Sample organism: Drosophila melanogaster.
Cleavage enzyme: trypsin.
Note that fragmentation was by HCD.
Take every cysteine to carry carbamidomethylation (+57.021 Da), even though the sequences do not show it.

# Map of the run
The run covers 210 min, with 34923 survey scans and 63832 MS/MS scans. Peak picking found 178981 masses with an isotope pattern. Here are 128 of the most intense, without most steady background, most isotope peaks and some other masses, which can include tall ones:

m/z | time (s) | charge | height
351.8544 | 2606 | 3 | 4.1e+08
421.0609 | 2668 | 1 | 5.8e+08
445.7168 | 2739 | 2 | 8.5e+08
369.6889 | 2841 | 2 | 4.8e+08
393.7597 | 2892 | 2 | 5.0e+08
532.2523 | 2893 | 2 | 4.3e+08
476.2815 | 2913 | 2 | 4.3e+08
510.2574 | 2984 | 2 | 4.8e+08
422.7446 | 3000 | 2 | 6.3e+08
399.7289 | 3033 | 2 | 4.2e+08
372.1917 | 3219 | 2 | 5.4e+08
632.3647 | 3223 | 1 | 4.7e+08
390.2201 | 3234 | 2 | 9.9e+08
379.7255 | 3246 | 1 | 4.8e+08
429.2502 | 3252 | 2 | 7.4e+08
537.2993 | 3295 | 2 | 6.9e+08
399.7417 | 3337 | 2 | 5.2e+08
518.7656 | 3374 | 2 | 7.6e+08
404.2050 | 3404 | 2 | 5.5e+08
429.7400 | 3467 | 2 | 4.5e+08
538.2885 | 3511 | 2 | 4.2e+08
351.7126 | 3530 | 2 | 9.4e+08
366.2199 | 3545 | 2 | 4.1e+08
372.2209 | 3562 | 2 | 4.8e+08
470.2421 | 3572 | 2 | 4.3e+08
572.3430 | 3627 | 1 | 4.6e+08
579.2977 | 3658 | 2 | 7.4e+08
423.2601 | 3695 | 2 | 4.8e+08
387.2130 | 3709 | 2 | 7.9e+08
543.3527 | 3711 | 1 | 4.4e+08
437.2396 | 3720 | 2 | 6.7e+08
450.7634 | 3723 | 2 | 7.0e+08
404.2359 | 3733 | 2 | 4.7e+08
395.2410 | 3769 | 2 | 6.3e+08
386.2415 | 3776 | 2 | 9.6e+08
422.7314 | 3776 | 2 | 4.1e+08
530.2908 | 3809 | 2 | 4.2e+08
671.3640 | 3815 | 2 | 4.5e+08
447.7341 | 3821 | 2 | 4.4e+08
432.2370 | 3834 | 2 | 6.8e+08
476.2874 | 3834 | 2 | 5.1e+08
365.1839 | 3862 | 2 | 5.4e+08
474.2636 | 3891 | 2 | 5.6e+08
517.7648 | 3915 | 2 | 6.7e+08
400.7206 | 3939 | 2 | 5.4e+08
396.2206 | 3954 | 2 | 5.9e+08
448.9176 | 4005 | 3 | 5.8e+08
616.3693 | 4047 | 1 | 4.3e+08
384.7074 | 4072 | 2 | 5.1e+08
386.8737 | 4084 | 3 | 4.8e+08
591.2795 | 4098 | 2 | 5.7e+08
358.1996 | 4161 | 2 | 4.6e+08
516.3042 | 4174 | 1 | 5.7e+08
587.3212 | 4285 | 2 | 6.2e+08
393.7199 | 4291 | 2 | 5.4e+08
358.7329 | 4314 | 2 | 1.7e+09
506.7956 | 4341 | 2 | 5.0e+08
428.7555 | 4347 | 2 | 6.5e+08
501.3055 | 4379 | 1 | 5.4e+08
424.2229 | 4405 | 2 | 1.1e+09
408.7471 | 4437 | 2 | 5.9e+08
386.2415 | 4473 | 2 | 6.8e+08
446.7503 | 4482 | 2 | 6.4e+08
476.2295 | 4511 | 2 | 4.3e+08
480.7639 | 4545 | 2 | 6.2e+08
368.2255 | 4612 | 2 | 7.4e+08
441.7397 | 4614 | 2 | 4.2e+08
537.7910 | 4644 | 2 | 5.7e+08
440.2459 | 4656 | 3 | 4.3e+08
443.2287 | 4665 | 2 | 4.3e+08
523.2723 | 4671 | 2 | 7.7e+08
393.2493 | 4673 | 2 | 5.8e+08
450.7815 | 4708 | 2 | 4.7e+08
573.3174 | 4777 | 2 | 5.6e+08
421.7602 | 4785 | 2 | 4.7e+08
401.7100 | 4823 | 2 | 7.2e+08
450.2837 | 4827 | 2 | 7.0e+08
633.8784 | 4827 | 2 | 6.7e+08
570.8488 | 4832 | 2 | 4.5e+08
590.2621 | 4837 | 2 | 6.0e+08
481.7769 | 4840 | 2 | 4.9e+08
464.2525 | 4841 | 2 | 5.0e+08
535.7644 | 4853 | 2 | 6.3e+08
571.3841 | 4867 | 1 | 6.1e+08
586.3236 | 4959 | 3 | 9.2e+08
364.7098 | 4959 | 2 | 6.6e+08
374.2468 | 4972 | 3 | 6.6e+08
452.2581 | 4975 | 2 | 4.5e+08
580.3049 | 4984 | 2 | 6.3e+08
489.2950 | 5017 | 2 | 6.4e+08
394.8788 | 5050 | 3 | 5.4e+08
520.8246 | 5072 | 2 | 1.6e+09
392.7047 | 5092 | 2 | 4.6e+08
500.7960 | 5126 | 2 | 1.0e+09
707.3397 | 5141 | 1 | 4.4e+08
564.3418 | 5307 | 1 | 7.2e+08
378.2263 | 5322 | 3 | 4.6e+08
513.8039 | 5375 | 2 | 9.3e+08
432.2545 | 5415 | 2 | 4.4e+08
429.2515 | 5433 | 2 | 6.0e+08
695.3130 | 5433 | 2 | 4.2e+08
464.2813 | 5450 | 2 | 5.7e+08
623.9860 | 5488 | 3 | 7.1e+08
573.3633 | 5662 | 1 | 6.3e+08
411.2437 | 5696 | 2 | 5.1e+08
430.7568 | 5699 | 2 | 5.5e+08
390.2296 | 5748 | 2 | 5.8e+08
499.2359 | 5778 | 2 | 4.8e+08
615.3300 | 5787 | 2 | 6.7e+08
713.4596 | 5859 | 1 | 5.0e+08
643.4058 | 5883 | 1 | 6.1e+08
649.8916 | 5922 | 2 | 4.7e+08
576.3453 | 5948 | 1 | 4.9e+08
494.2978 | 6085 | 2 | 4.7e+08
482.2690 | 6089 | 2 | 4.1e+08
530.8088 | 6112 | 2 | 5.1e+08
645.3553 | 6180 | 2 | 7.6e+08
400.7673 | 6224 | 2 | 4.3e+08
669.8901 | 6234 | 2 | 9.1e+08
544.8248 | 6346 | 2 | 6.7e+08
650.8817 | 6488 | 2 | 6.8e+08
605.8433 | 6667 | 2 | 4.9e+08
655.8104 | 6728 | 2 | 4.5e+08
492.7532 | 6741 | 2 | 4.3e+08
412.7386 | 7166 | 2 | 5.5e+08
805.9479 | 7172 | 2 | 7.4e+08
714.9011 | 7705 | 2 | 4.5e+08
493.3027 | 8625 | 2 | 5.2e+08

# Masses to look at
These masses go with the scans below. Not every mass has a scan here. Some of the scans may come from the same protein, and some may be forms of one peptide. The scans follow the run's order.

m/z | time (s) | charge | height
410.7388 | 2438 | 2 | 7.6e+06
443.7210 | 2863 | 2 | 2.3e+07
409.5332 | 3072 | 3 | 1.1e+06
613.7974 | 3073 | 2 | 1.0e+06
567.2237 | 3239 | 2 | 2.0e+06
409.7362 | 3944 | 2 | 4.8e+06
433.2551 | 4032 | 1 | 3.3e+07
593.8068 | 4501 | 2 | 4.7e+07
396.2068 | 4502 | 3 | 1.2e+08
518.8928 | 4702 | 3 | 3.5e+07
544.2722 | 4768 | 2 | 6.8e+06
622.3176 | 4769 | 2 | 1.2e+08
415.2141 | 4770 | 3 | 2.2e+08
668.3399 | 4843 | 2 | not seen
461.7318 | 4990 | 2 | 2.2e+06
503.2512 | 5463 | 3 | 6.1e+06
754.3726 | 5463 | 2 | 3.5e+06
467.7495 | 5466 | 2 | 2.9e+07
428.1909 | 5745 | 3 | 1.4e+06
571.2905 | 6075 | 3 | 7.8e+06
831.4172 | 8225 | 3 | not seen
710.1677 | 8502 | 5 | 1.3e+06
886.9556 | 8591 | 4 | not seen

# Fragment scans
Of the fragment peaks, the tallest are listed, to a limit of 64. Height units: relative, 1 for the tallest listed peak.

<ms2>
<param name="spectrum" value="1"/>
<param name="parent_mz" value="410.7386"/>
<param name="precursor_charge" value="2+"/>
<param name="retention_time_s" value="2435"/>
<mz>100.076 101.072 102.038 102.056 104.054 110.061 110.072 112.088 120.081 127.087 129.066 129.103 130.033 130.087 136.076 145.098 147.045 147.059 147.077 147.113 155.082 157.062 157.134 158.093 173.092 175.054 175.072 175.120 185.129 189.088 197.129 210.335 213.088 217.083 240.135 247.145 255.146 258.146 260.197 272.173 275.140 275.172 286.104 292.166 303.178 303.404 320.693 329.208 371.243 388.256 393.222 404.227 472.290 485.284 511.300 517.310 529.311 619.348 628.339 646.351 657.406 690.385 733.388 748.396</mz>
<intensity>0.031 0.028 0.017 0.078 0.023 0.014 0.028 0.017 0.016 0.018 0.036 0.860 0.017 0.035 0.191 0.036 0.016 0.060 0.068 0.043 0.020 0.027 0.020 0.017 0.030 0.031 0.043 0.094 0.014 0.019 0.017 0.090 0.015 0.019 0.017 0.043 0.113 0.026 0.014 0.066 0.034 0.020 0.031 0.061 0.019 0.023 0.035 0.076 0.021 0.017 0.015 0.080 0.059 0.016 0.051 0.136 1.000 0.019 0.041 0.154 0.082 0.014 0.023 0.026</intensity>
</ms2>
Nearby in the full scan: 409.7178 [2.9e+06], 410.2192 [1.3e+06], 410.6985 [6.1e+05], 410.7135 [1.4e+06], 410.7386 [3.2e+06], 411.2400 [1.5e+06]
Call: KYGLPSR, probability 25%
Source protein: Ribbon, isoform C (rib, A0A0B4KFC4), if the peptide is right
Ions assigned:
529.311: y_5
136.076: imm(Y)
175.120: y_1
292.166: b_2
472.290: y_4
511.300: y_5-H2O
275.140: b_2-NH3
112.088: imm(R-NH3)
158.093: y_1-NH3

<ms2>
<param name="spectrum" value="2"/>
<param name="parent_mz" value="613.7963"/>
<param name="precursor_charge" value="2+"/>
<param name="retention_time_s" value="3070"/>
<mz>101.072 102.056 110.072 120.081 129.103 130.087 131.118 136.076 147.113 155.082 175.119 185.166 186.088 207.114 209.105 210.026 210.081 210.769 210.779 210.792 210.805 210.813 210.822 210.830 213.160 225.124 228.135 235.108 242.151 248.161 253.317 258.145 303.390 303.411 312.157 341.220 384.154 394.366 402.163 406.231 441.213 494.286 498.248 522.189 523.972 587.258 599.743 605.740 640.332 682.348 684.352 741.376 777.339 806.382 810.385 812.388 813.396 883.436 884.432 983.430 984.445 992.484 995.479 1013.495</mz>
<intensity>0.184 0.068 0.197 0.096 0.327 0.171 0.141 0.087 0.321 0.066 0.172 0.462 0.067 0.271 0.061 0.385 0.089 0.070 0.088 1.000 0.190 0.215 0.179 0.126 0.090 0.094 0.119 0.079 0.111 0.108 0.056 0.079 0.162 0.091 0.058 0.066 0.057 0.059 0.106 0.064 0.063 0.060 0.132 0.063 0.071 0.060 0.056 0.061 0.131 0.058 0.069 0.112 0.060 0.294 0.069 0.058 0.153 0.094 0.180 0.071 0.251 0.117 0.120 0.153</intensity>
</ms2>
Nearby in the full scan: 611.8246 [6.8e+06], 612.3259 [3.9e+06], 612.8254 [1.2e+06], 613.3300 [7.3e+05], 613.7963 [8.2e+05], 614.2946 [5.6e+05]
Call: SFGGHTAYSATK, probability 99%
Source protein: RH08058p (CG7322, Q8SYA6)
Ions assigned:
129.103: y_1-H2O
147.113: y_1
207.114: a_2
110.072: imm(H)
130.087: y_1-NH3
640.332: y_6
992.484: y_10
741.376: y_7
248.161: y_2
120.081: imm(F)
136.076: imm(Y)
235.108: b_2
406.231: y_4
587.258: b_6
312.157: y_6-NH3 2+

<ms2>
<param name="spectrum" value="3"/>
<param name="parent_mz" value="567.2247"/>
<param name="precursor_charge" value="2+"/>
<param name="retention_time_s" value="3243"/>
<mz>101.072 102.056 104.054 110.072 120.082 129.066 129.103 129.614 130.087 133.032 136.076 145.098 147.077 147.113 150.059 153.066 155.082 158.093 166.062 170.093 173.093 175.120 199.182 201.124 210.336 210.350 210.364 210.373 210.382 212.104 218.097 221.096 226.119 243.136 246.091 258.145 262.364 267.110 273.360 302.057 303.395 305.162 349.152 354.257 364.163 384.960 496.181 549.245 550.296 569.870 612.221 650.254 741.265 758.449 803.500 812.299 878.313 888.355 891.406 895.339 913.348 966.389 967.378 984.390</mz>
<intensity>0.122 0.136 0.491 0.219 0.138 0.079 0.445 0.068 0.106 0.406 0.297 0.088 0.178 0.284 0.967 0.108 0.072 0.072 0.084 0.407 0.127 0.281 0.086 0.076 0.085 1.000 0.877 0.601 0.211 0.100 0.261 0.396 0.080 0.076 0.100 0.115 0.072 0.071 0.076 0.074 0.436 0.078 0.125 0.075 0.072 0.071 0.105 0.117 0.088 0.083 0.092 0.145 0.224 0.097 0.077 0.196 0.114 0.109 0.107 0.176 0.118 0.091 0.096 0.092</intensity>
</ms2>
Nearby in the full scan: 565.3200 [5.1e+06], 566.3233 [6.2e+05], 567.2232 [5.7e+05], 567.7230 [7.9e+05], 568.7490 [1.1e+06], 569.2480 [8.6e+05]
Call: NMNDHEATAM, probability 99%
Source protein: GH08677p (nmd, Q9VL02)
Ions assigned:
150.059: y_1
104.054: imm(M)
221.096: y_2
218.097: a_2
741.265: b_6
110.072: imm(H)
812.299: b_7
895.339: b_8-H2O
102.056: imm(E)
913.348: b_8
888.355: y_8
496.181: int. NDHE
246.091: b_2
984.390: b_9
612.221: b_5

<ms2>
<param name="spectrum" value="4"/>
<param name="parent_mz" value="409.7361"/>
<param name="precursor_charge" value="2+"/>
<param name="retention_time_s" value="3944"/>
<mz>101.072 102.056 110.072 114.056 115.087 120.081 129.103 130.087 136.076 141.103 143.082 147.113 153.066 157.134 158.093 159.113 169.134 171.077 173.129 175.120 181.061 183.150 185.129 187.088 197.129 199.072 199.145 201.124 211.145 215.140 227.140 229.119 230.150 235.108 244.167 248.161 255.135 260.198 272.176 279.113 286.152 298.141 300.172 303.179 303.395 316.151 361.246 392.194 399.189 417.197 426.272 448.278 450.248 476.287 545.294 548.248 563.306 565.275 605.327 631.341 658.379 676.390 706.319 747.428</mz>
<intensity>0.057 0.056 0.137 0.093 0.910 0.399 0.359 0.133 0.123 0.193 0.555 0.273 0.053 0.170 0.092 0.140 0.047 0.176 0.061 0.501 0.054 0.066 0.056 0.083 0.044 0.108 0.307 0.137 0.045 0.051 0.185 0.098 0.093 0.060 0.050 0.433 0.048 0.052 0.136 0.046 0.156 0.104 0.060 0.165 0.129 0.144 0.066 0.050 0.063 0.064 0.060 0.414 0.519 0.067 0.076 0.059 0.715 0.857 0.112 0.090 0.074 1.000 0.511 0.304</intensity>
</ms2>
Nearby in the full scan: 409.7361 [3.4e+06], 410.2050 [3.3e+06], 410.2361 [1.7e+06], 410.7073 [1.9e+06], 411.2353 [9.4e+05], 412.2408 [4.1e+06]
Call: AALDSLTK, probability 99%
Source protein: RH08058p (CG7322, Q8SYA6)
Ions assigned:
676.390: y_6
115.087: a_2
563.306: y_5
143.082: b_2
248.161: y_2
448.278: y_4
129.103: y_1-H2O
747.428: y_7
147.113: y_1
157.134: int. AL-CO
316.151: int. LDS
201.124: int. SL
130.087: y_1-NH3
298.141: int. LDS-H2O
229.119: int. LD
230.150: y_2-H2O
545.294: y_5-H2O
658.379: y_6-H2O
361.246: y_3
417.197: int. DSLT
173.129: int. SL-CO
185.129: int. AL
215.140: int. LT
197.129: int. LT-H2O

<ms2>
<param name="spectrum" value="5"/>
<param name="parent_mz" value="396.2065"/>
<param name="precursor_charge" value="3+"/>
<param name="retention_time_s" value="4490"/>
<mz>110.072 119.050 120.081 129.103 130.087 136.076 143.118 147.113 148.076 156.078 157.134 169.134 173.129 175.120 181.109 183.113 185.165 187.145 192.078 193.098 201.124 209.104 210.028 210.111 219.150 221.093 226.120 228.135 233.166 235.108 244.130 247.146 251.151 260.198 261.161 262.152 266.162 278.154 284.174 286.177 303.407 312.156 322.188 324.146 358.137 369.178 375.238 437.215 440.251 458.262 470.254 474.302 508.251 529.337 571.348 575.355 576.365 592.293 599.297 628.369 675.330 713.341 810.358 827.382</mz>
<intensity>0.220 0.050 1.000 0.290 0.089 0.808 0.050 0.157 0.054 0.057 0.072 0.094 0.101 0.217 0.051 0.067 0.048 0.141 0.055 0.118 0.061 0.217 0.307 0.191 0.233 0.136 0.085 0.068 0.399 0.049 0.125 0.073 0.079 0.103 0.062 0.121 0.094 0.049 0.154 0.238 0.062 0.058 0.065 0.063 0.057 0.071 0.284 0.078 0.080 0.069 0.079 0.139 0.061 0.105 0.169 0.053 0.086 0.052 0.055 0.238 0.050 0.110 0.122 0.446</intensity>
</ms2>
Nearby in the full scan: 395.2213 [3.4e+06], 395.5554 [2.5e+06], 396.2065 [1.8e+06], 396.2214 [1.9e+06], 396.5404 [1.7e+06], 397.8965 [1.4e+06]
Call: VFINNEWHK, probability 99%
Source protein: aldehyde dehydrogenase (NAD(+)) (Q4QPQ0)
Ions assigned:
120.081: imm(F)
827.382: y_6
129.103: y_1-H2O
219.150: a_2
110.072: imm(H)
147.113: y_1
284.174: y_2
810.358: y_6-NH3
713.341: y_5
266.162: y_2-H2O
130.087: y_1-NH3
470.254: y_3
247.146: b_2
358.137: int. NNE
599.297: y_4

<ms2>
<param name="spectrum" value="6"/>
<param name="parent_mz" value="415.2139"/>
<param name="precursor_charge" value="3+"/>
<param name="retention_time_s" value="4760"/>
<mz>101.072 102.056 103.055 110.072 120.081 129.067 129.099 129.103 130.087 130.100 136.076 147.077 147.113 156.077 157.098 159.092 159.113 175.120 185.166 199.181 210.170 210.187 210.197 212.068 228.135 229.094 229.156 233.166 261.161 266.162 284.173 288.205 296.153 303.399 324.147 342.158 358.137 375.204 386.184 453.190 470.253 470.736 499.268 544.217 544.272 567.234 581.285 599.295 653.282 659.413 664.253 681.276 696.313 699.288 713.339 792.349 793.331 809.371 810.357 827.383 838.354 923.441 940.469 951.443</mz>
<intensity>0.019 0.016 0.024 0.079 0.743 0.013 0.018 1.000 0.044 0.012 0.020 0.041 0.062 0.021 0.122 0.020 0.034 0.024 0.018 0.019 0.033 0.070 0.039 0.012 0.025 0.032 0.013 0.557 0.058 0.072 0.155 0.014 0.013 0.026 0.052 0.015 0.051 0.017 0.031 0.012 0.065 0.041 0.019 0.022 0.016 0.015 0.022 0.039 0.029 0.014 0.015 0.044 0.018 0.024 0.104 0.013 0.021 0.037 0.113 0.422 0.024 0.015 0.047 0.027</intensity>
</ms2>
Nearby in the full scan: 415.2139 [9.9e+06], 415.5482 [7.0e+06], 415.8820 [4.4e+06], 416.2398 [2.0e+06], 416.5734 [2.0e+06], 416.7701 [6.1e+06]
Against scan 5, this peptide measures about 57.02 Da heavier. The peaks in common include that scan's y_1, y_2, y_3, y_4, y_5 and y_6.
Call: GVFINNEWHK, probability 99%
Source protein: aldehyde dehydrogenase (NAD(+)) (Q4QPQ0)
Ions assigned:
129.103: a_2
120.081: imm(F)
233.166: int. FI-CO
827.383: y_6
284.173: y_2
157.098: b_2
810.357: y_6-NH3
713.339: y_5
110.072: imm(H)
266.162: y_2-H2O
470.253: y_3
147.113: y_1
261.161: int. FI
324.147: int. WH
358.137: int. NNE
940.469: y_7
130.087: y_1-NH3
470.736: y_7 2+
599.295: y_4
809.371: y_6-H2O
229.094: int. NN
228.135: int. IN
581.285: y_4-H2O
544.217: int. NNEW
159.092: imm(W)
696.313: y_5-NH3
375.204: int. FIN
544.272: y_8 2+
102.056: imm(E)
923.441: y_7-NH3
567.234: int. NEWH
296.153: int. WH-CO
453.190: int. EWH

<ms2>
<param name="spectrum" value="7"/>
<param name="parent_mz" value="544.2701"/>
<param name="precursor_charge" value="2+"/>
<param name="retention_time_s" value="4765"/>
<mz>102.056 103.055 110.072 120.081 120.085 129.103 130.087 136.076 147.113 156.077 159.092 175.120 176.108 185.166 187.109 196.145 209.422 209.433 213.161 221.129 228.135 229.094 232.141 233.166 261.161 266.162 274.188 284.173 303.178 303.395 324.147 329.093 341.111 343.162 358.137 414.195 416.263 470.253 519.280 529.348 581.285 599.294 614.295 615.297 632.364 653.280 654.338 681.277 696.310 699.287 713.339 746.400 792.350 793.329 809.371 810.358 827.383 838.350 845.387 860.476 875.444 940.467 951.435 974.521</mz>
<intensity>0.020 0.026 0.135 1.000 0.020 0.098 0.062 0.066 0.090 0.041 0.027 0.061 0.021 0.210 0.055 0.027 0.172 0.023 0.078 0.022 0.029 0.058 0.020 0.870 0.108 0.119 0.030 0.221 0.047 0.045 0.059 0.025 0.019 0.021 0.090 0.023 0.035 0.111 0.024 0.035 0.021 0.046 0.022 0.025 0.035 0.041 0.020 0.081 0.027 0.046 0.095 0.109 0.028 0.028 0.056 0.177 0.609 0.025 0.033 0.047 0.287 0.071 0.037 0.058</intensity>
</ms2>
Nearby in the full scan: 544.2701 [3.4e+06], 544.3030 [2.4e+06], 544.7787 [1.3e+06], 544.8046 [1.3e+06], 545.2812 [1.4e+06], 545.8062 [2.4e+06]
Compared with scan 5, this peptide measures about 99.07 Da lighter. Shared peaks include that scan's y_1, y_2, y_3, y_4, y_5 and y_6.
Call: FINNEWHK, probability 99%
Source protein: aldehyde dehydrogenase (NAD(+)) (Q4QPQ0)
Ions assigned:
120.081: imm(F)
233.166: a_2
827.383: y_6
284.173: y_2
810.358: y_6-NH3
110.072: imm(H)
266.162: y_2-H2O
470.253: y_3
261.161: b_2
129.103: y_1-H2O
713.339: y_5
358.137: int. NNE
147.113: y_1
940.467: y_7
130.087: y_1-NH3
324.147: int. WH
229.094: int. NN
809.371: y_6-H2O
599.294: y_4
228.135: int. IN
696.310: y_5-NH3
159.092: imm(W)
414.195: y_6 2+
581.285: y_4-H2O
102.056: imm(E)

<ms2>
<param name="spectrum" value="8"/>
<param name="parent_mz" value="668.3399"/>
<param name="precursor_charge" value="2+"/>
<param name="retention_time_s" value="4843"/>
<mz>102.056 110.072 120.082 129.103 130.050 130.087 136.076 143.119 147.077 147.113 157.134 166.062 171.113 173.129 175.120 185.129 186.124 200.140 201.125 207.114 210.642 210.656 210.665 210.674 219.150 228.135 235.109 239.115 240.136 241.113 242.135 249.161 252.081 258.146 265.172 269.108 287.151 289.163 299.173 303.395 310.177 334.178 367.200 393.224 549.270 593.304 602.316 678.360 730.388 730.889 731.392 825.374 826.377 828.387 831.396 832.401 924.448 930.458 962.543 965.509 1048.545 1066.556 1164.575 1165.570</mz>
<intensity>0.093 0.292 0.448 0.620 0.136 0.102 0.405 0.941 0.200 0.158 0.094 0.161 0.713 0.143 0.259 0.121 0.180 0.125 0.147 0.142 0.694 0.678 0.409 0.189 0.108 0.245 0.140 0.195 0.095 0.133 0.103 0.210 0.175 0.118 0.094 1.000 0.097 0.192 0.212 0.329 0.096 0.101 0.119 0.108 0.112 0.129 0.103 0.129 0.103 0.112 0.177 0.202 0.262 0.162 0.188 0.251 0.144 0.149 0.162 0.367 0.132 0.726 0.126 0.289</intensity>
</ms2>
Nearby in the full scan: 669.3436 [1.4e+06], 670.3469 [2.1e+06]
Call: MHTSSLFLENR picked at isotope +1, probability 90%
Source protein: GH08677p (nmd, Q9VL02)
Ions assigned:
269.108: b_2
1066.556: y_9
120.082: imm(F)
965.509: y_8
110.072: imm(H)
175.120: y_1
289.163: y_2
241.113: a_2
1048.545: y_9-H2O
593.304: y_10-H2O 2+
678.360: y_5
602.316: y_10 2+
102.056: imm(E)

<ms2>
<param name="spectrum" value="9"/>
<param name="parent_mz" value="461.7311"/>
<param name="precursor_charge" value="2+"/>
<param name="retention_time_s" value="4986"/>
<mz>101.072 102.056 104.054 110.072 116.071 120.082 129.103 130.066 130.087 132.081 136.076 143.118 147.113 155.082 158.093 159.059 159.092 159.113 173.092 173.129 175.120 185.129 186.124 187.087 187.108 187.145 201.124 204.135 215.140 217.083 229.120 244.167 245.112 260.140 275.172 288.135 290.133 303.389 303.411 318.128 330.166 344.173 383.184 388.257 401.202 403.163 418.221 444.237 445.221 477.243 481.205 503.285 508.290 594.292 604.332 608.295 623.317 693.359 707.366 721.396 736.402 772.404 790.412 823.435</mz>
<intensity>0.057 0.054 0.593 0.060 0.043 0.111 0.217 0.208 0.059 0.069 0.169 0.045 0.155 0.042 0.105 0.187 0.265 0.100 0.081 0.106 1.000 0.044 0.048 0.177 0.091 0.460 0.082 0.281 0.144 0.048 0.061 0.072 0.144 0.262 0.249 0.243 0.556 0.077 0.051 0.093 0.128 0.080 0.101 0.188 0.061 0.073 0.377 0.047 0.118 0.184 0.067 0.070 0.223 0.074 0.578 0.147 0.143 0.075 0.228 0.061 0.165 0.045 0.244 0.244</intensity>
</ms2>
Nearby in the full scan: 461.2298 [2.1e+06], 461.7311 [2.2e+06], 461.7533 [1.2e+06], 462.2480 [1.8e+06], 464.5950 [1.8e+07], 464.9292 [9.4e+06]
Call: MWTDLAGK picked at isotope +1, probability 99%
Source protein: RH08058p (CG7322, Q8SYA6)
Ions assigned:
104.054: imm(M)
604.332: y_6
290.133: a_2
204.135: y_2
159.092: imm(W)
275.172: y_3
790.412: y_7
129.103: y_1-H2O
388.257: y_4
147.113: y_1
330.166: int. TDL
318.128: b_2
187.108: y_2-NH3
403.163: int. WTD
503.285: y_5
401.202: int. TDLA
130.087: y_1-NH3
186.124: y_2-H2O
772.404: y_7-H2O

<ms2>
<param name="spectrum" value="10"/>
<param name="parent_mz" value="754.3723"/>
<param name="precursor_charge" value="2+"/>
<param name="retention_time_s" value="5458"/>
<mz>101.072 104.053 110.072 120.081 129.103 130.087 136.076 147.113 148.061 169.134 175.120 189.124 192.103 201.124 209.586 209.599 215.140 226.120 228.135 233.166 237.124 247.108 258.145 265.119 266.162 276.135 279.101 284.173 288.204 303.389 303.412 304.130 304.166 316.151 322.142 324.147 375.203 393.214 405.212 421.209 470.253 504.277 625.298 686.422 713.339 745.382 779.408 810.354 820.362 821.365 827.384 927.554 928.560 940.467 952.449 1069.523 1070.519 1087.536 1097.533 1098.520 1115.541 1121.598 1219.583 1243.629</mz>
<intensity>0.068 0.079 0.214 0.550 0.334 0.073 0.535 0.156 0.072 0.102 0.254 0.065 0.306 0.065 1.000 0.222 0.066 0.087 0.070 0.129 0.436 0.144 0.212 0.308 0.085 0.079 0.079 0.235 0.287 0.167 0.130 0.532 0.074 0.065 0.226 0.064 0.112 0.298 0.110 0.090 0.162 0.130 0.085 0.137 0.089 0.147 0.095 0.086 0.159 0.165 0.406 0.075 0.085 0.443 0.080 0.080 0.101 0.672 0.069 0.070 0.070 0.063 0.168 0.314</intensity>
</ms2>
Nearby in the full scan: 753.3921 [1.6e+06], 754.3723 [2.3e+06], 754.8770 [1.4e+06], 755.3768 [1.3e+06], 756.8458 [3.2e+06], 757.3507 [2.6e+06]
Relative to scan 6, the neutral mass is about 264.11 Da heavier. Recurring here: that scan's y_1, y_2, y_3, y_5, y_6 and y_7. Shifted by that mass: that scan's b_2 to 421.209 (b_4 here).
Call: YTGVFINNEWHK, probability 99%
Source protein: aldehyde dehydrogenase (NAD(+)) (Q4QPQ0)
Ions assigned:
1087.536: y_8
120.081: imm(F)
136.076: imm(Y)
304.130: b_3-H2O
940.467: y_7
237.124: a_2
827.384: y_6
129.103: y_1-H2O
1243.629: y_10
265.119: b_2
393.214: a_4
284.173: y_2
322.142: b_3
110.072: imm(H)
258.145: int. TGV
470.253: y_3
147.113: y_1
247.108: b_2-H2O
375.203: int. FIN
405.212: int. TGVF
1070.519: y_8-NH3
421.209: b_4
713.339: y_5
810.354: y_6-NH3
266.162: y_2-H2O
1069.523: y_8-H2O
304.166: int. GVF
130.087: y_1-NH3
228.135: int. IN
324.147: int. WH

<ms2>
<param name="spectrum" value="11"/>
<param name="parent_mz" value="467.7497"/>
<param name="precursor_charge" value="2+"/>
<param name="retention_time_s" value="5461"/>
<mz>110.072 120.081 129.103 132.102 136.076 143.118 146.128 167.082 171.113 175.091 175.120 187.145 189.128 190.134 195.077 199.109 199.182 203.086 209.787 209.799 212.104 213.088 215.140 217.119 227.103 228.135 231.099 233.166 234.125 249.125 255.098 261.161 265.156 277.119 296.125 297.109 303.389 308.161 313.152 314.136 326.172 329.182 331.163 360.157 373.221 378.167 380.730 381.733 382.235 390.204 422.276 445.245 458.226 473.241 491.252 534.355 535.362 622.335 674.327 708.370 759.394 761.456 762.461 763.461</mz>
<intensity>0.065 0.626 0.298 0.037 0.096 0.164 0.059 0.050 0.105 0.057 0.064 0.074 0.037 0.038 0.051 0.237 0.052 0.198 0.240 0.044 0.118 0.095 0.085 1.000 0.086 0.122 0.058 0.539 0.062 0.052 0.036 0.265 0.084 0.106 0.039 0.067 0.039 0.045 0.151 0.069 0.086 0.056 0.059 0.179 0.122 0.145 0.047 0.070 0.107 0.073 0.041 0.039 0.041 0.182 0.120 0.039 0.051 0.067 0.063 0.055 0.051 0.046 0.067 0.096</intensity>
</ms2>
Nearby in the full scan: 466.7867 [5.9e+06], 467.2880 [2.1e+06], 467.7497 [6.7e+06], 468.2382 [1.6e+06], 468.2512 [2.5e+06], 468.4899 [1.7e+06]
Call: IFETINPT, probability 98%
Source protein: aldehyde dehydrogenase (NAD(+)) (Q4QPQ0)
Ions assigned:
217.119: y_2
120.081: imm(F)
233.166: a_2
261.161: b_2
199.109: y_2-H2O
473.241: b_4-H2O
360.157: int. FET-H2O
313.152: y_3-H2O
378.167: int. FET
228.135: int. IN
491.252: b_4
212.104: int. NP
277.119: int. FE
213.088: int. ET-H2O
215.140: int. TI
187.145: int. TI-CO
390.204: b_3
314.136: y_3-NH3
331.163: y_3
231.099: int. ET
329.182: int. TIN
249.125: int. FE-CO
458.226: int. ETIN

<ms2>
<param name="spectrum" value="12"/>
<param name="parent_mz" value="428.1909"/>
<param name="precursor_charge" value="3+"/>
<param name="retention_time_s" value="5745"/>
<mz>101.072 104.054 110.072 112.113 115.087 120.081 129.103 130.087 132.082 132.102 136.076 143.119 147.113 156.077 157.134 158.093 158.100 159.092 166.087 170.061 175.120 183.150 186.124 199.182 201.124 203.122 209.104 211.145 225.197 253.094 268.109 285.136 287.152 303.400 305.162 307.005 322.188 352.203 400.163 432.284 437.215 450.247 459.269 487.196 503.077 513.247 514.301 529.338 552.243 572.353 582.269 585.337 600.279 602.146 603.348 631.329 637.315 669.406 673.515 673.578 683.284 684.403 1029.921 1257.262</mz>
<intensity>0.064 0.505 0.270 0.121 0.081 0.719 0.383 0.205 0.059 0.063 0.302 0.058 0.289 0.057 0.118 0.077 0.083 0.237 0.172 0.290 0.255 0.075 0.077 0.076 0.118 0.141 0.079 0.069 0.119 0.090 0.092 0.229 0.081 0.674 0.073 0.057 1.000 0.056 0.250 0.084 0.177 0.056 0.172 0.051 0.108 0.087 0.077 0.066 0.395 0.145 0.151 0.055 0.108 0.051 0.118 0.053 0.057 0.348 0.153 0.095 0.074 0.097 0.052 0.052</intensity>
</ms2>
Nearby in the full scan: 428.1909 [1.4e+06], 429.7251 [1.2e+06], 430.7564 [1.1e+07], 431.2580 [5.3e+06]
Call: FHDLSMDDFR, probability 99%
Source protein: Chitinase-like protein Idgf5 (Idgf5, Q8T0R7)
Ions assigned:
322.188: y_2
120.081: imm(F)
104.054: imm(M)
552.243: y_4
110.072: imm(H)
175.120: y_1
400.163: b_3
285.136: b_2
437.215: y_3
582.269: b_5-H2O
201.124: int. LS
600.279: b_5
268.109: y_4-NH3 2+
253.094: int. HD
513.247: b_4
158.093: y_1-NH3
683.284: y_5
305.162: y_2-NH3

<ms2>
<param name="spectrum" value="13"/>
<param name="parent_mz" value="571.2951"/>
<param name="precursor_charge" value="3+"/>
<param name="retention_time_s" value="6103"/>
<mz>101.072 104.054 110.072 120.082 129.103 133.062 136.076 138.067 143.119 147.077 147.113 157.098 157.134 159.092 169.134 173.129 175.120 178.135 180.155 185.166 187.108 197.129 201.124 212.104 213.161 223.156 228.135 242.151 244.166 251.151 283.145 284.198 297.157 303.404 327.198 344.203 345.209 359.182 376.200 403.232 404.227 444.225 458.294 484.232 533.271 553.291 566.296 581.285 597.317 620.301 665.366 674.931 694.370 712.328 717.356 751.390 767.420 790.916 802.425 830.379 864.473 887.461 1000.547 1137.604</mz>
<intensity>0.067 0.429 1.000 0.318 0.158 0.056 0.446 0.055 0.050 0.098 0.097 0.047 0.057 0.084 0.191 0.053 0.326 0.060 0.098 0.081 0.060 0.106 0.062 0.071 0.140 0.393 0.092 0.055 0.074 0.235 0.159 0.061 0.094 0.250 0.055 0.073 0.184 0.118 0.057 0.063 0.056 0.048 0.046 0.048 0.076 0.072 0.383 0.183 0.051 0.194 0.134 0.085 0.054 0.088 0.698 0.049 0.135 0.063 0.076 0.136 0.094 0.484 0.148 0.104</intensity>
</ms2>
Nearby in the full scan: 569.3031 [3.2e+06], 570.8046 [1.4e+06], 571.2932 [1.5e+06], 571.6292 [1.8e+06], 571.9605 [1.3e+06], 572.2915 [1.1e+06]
Call: MPAQFHIGLPSETQR, probability 99%
Source protein: GH08677p (nmd, Q9VL02)
Ions assigned:
110.072: imm(H)
717.356: y_6
887.461: y_8
104.054: imm(M)
223.156: int. HI-CO
175.120: y_1
120.082: imm(F)
251.151: int. HI
620.301: y_5
581.285: int. PAQFH
1000.547: y_9
359.182: y_6 2+
1137.604: y_10
297.157: int. PAQ
712.328: b_6
533.271: y_4
101.072: imm(Q)
790.916: y_14 2+
284.198: int. IGL
404.227: y_3
694.370: int. PAQFHI
484.232: int. AQFH
444.225: int. PAQF

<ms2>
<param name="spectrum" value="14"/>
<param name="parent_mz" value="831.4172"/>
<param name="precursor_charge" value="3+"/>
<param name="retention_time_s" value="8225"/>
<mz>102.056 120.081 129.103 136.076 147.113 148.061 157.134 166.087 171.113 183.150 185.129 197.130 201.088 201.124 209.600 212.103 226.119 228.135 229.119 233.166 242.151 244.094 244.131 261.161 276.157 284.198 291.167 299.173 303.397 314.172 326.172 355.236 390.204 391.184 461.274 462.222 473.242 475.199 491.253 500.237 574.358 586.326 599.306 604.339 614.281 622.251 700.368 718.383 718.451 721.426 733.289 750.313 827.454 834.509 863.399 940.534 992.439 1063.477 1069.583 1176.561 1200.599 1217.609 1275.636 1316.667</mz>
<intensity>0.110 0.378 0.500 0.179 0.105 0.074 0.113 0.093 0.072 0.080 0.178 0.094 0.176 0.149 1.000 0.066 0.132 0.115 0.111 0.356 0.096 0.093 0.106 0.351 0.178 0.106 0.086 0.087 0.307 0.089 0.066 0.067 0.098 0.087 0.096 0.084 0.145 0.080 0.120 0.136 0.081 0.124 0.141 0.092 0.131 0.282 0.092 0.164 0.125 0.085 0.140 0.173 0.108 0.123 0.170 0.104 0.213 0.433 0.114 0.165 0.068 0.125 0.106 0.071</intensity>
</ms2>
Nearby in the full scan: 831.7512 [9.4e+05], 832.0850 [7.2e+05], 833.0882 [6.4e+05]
Relative to scan 11, this peptide measures about 1557.74 Da heavier. Shared peaks include that scan's b_2, b_3 and b_4.
Call: IFETINPTTAEVIAEIQCADKE, probability 99%
Source protein: aldehyde dehydrogenase (NAD(+)) (Q4QPQ0)
Ions assigned:
1063.477: y_9
120.081: imm(F)
233.166: a_2
261.161: b_2
622.251: y_5
992.439: y_8
276.157: y_2
185.129: int. IA
201.088: int. AE
750.313: y_6
863.399: y_7
1176.561: y_10
718.383: b_6
201.124: int. EV-CO
473.242: b_4-H2O
599.306: int. PTTAEV
733.289: y_6-NH3
500.237: int. PTTAE
1217.609: b_11
586.326: b_5-H2O
491.253: b_4
228.135: int. IN
157.134: int. IA-CO
229.119: int. EV
102.056: imm(E)
284.198: int. VIA
1275.636: y_11
244.131: int. DK
390.204: b_3
242.151: int. IQ
604.339: b_5
700.368: b_6-H2O
314.172: int. IAE
391.184: y_3
462.222: y_4
475.199: int. CADK
148.061: y_1
1316.667: b_12
212.103: int. NP

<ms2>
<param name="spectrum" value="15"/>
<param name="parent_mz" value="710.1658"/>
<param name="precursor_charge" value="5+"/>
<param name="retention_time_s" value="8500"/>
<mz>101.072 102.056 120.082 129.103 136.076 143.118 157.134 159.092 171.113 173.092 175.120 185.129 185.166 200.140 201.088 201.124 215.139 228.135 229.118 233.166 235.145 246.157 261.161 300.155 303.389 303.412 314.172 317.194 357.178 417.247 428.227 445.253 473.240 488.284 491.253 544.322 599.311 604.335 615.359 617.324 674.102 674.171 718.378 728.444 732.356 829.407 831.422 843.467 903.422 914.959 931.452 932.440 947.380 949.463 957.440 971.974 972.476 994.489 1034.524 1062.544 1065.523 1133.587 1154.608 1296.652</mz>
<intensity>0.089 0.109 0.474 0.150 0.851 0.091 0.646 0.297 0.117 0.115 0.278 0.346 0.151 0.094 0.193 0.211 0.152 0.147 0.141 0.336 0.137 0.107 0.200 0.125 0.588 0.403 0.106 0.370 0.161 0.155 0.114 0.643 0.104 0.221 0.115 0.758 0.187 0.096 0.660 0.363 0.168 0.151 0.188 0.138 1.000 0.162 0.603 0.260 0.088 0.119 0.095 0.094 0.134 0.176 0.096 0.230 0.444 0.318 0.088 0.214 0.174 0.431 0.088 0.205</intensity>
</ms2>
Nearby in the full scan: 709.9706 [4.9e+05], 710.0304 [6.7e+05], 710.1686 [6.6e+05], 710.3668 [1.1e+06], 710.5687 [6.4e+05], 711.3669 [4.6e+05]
Call: IFETINPTTAEVIAEIQCADKEDIDIAVQAAR picked at isotope +2, probability 85%
Source protein: aldehyde dehydrogenase (NAD(+)) (Q4QPQ0)
Ions assigned:
544.322: y_5
615.359: y_6
445.253: y_4
120.082: imm(F)
317.194: y_3
233.166: a_2
175.120: y_1
843.467: y_8
261.161: b_2
718.378: b_6
829.407: y_15-NH3 2+
728.444: y_7
300.155: int. PTT
491.253: b_4
428.227: y_4-NH3
102.056: imm(E)
246.157: y_2
314.172: int. IAE
473.240: b_4-H2O
604.335: b_5
101.072: imm(Q)

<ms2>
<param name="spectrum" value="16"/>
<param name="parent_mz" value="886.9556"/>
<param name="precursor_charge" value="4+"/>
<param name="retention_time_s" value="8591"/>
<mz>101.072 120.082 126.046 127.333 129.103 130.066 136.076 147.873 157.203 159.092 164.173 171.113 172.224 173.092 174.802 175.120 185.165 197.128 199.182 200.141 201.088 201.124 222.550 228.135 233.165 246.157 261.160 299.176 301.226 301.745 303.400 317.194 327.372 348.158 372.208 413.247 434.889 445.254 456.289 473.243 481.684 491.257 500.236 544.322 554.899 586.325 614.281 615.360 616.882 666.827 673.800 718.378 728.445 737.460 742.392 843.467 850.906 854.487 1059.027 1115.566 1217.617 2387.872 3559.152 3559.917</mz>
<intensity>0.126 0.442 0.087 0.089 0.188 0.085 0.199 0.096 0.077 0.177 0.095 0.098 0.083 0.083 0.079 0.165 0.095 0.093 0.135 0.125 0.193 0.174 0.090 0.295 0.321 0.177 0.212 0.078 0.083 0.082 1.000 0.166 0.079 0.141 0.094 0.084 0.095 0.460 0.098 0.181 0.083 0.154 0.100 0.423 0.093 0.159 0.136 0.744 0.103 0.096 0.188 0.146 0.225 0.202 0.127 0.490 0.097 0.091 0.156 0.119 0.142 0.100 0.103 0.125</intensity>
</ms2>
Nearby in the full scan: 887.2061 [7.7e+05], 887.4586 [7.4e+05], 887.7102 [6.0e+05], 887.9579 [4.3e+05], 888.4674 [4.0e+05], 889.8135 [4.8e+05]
Compared with scan 14, the neutral mass is about 1052.56 Da heavier. Shared peaks include that scan's b_2, b_4, b_6 and b_11.
Call: IFETINPTTAEVIAEIQCADKEDIDIAVQAAR, probability 90%
Source protein: aldehyde dehydrogenase (NAD(+)) (Q4QPQ0)
Ions assigned:
615.360: y_6
843.467: y_8
445.254: y_4
120.082: imm(F)
544.322: y_5
233.165: a_2
228.135: int. IN
728.445: y_7
261.160: b_2
201.088: int. AE
473.243: b_4-H2O
246.157: y_2
317.194: y_3
175.120: y_1
586.325: b_5-H2O
491.257: b_4
718.378: b_6
1217.617: b_11
101.072: imm(Q)
200.141: int. IN-CO
500.236: int. PTTAE
171.113: int. AV
173.092: int. TA

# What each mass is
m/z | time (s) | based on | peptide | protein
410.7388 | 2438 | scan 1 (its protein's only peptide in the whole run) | KYGLPSR (only a guess) | rib, if the peptide is right (rests on one peptide)
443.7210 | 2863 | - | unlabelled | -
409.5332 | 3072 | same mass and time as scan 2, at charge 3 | SFGGHTAYSATK | RH08058p (Q8SYA6)
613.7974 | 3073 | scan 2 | SFGGHTAYSATK | RH08058p (Q8SYA6)
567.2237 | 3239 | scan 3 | NMNDHEATAM | nmd
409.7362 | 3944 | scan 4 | AALDSLTK | RH08058p (Q8SYA6)
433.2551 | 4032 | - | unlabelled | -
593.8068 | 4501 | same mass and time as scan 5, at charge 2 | VFINNEWHK | aldehyde dehydrogenase (NAD(+)) (Q4QPQ0)
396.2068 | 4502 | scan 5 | VFINNEWHK | aldehyde dehydrogenase (NAD(+)) (Q4QPQ0)
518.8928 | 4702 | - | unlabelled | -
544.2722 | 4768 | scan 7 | FINNEWHK | aldehyde dehydrogenase (NAD(+)) (Q4QPQ0)
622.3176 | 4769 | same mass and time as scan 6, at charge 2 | GVFINNEWHK | aldehyde dehydrogenase (NAD(+)) (Q4QPQ0)
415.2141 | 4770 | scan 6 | GVFINNEWHK | aldehyde dehydrogenase (NAD(+)) (Q4QPQ0)
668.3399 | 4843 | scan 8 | MHTSSLFLENR picked at isotope +1 | nmd
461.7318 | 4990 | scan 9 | MWTDLAGK picked at isotope +1 | RH08058p (Q8SYA6)
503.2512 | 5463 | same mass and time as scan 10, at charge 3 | YTGVFINNEWHK | aldehyde dehydrogenase (NAD(+)) (Q4QPQ0)
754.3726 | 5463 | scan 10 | YTGVFINNEWHK | aldehyde dehydrogenase (NAD(+)) (Q4QPQ0)
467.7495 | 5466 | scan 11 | IFETINPT | aldehyde dehydrogenase (NAD(+)) (Q4QPQ0)
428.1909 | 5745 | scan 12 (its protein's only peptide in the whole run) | FHDLSMDDFR | Idgf5 (rests on one peptide)
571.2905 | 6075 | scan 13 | MPAQFHIGLPSETQR | nmd
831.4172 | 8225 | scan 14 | IFETINPTTAEVIAEIQCADKE | aldehyde dehydrogenase (NAD(+)) (Q4QPQ0)
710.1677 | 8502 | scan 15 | IFETINPTTAEVIAEIQCADKEDIDIAVQAAR picked at isotope +2 | aldehyde dehydrogenase (NAD(+)) (Q4QPQ0)
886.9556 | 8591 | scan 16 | IFETINPTTAEVIAEIQCADKEDIDIAVQAAR | aldehyde dehydrogenase (NAD(+)) (Q4QPQ0)

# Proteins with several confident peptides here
- Scans 2, 4 and 9: 3 peptides of RH08058p (CG7322, Q8SYA6). These scans cover residues 1-8 and 140-159 of its 242 residues.
- Scans 3, 8 and 13: 3 peptides of GH08677p (nmd, Q9VL02). These scans cover residues 208-217, 257-271 and 355-365 of its 369 residues.
- Scans 5, 6, 7, 10, 11, 14, 15 and 16: 7 peptides of aldehyde dehydrogenase (NAD(+)) (Q4QPQ0). These scans cover residues 82-93 and 99-130 of its 563 residues.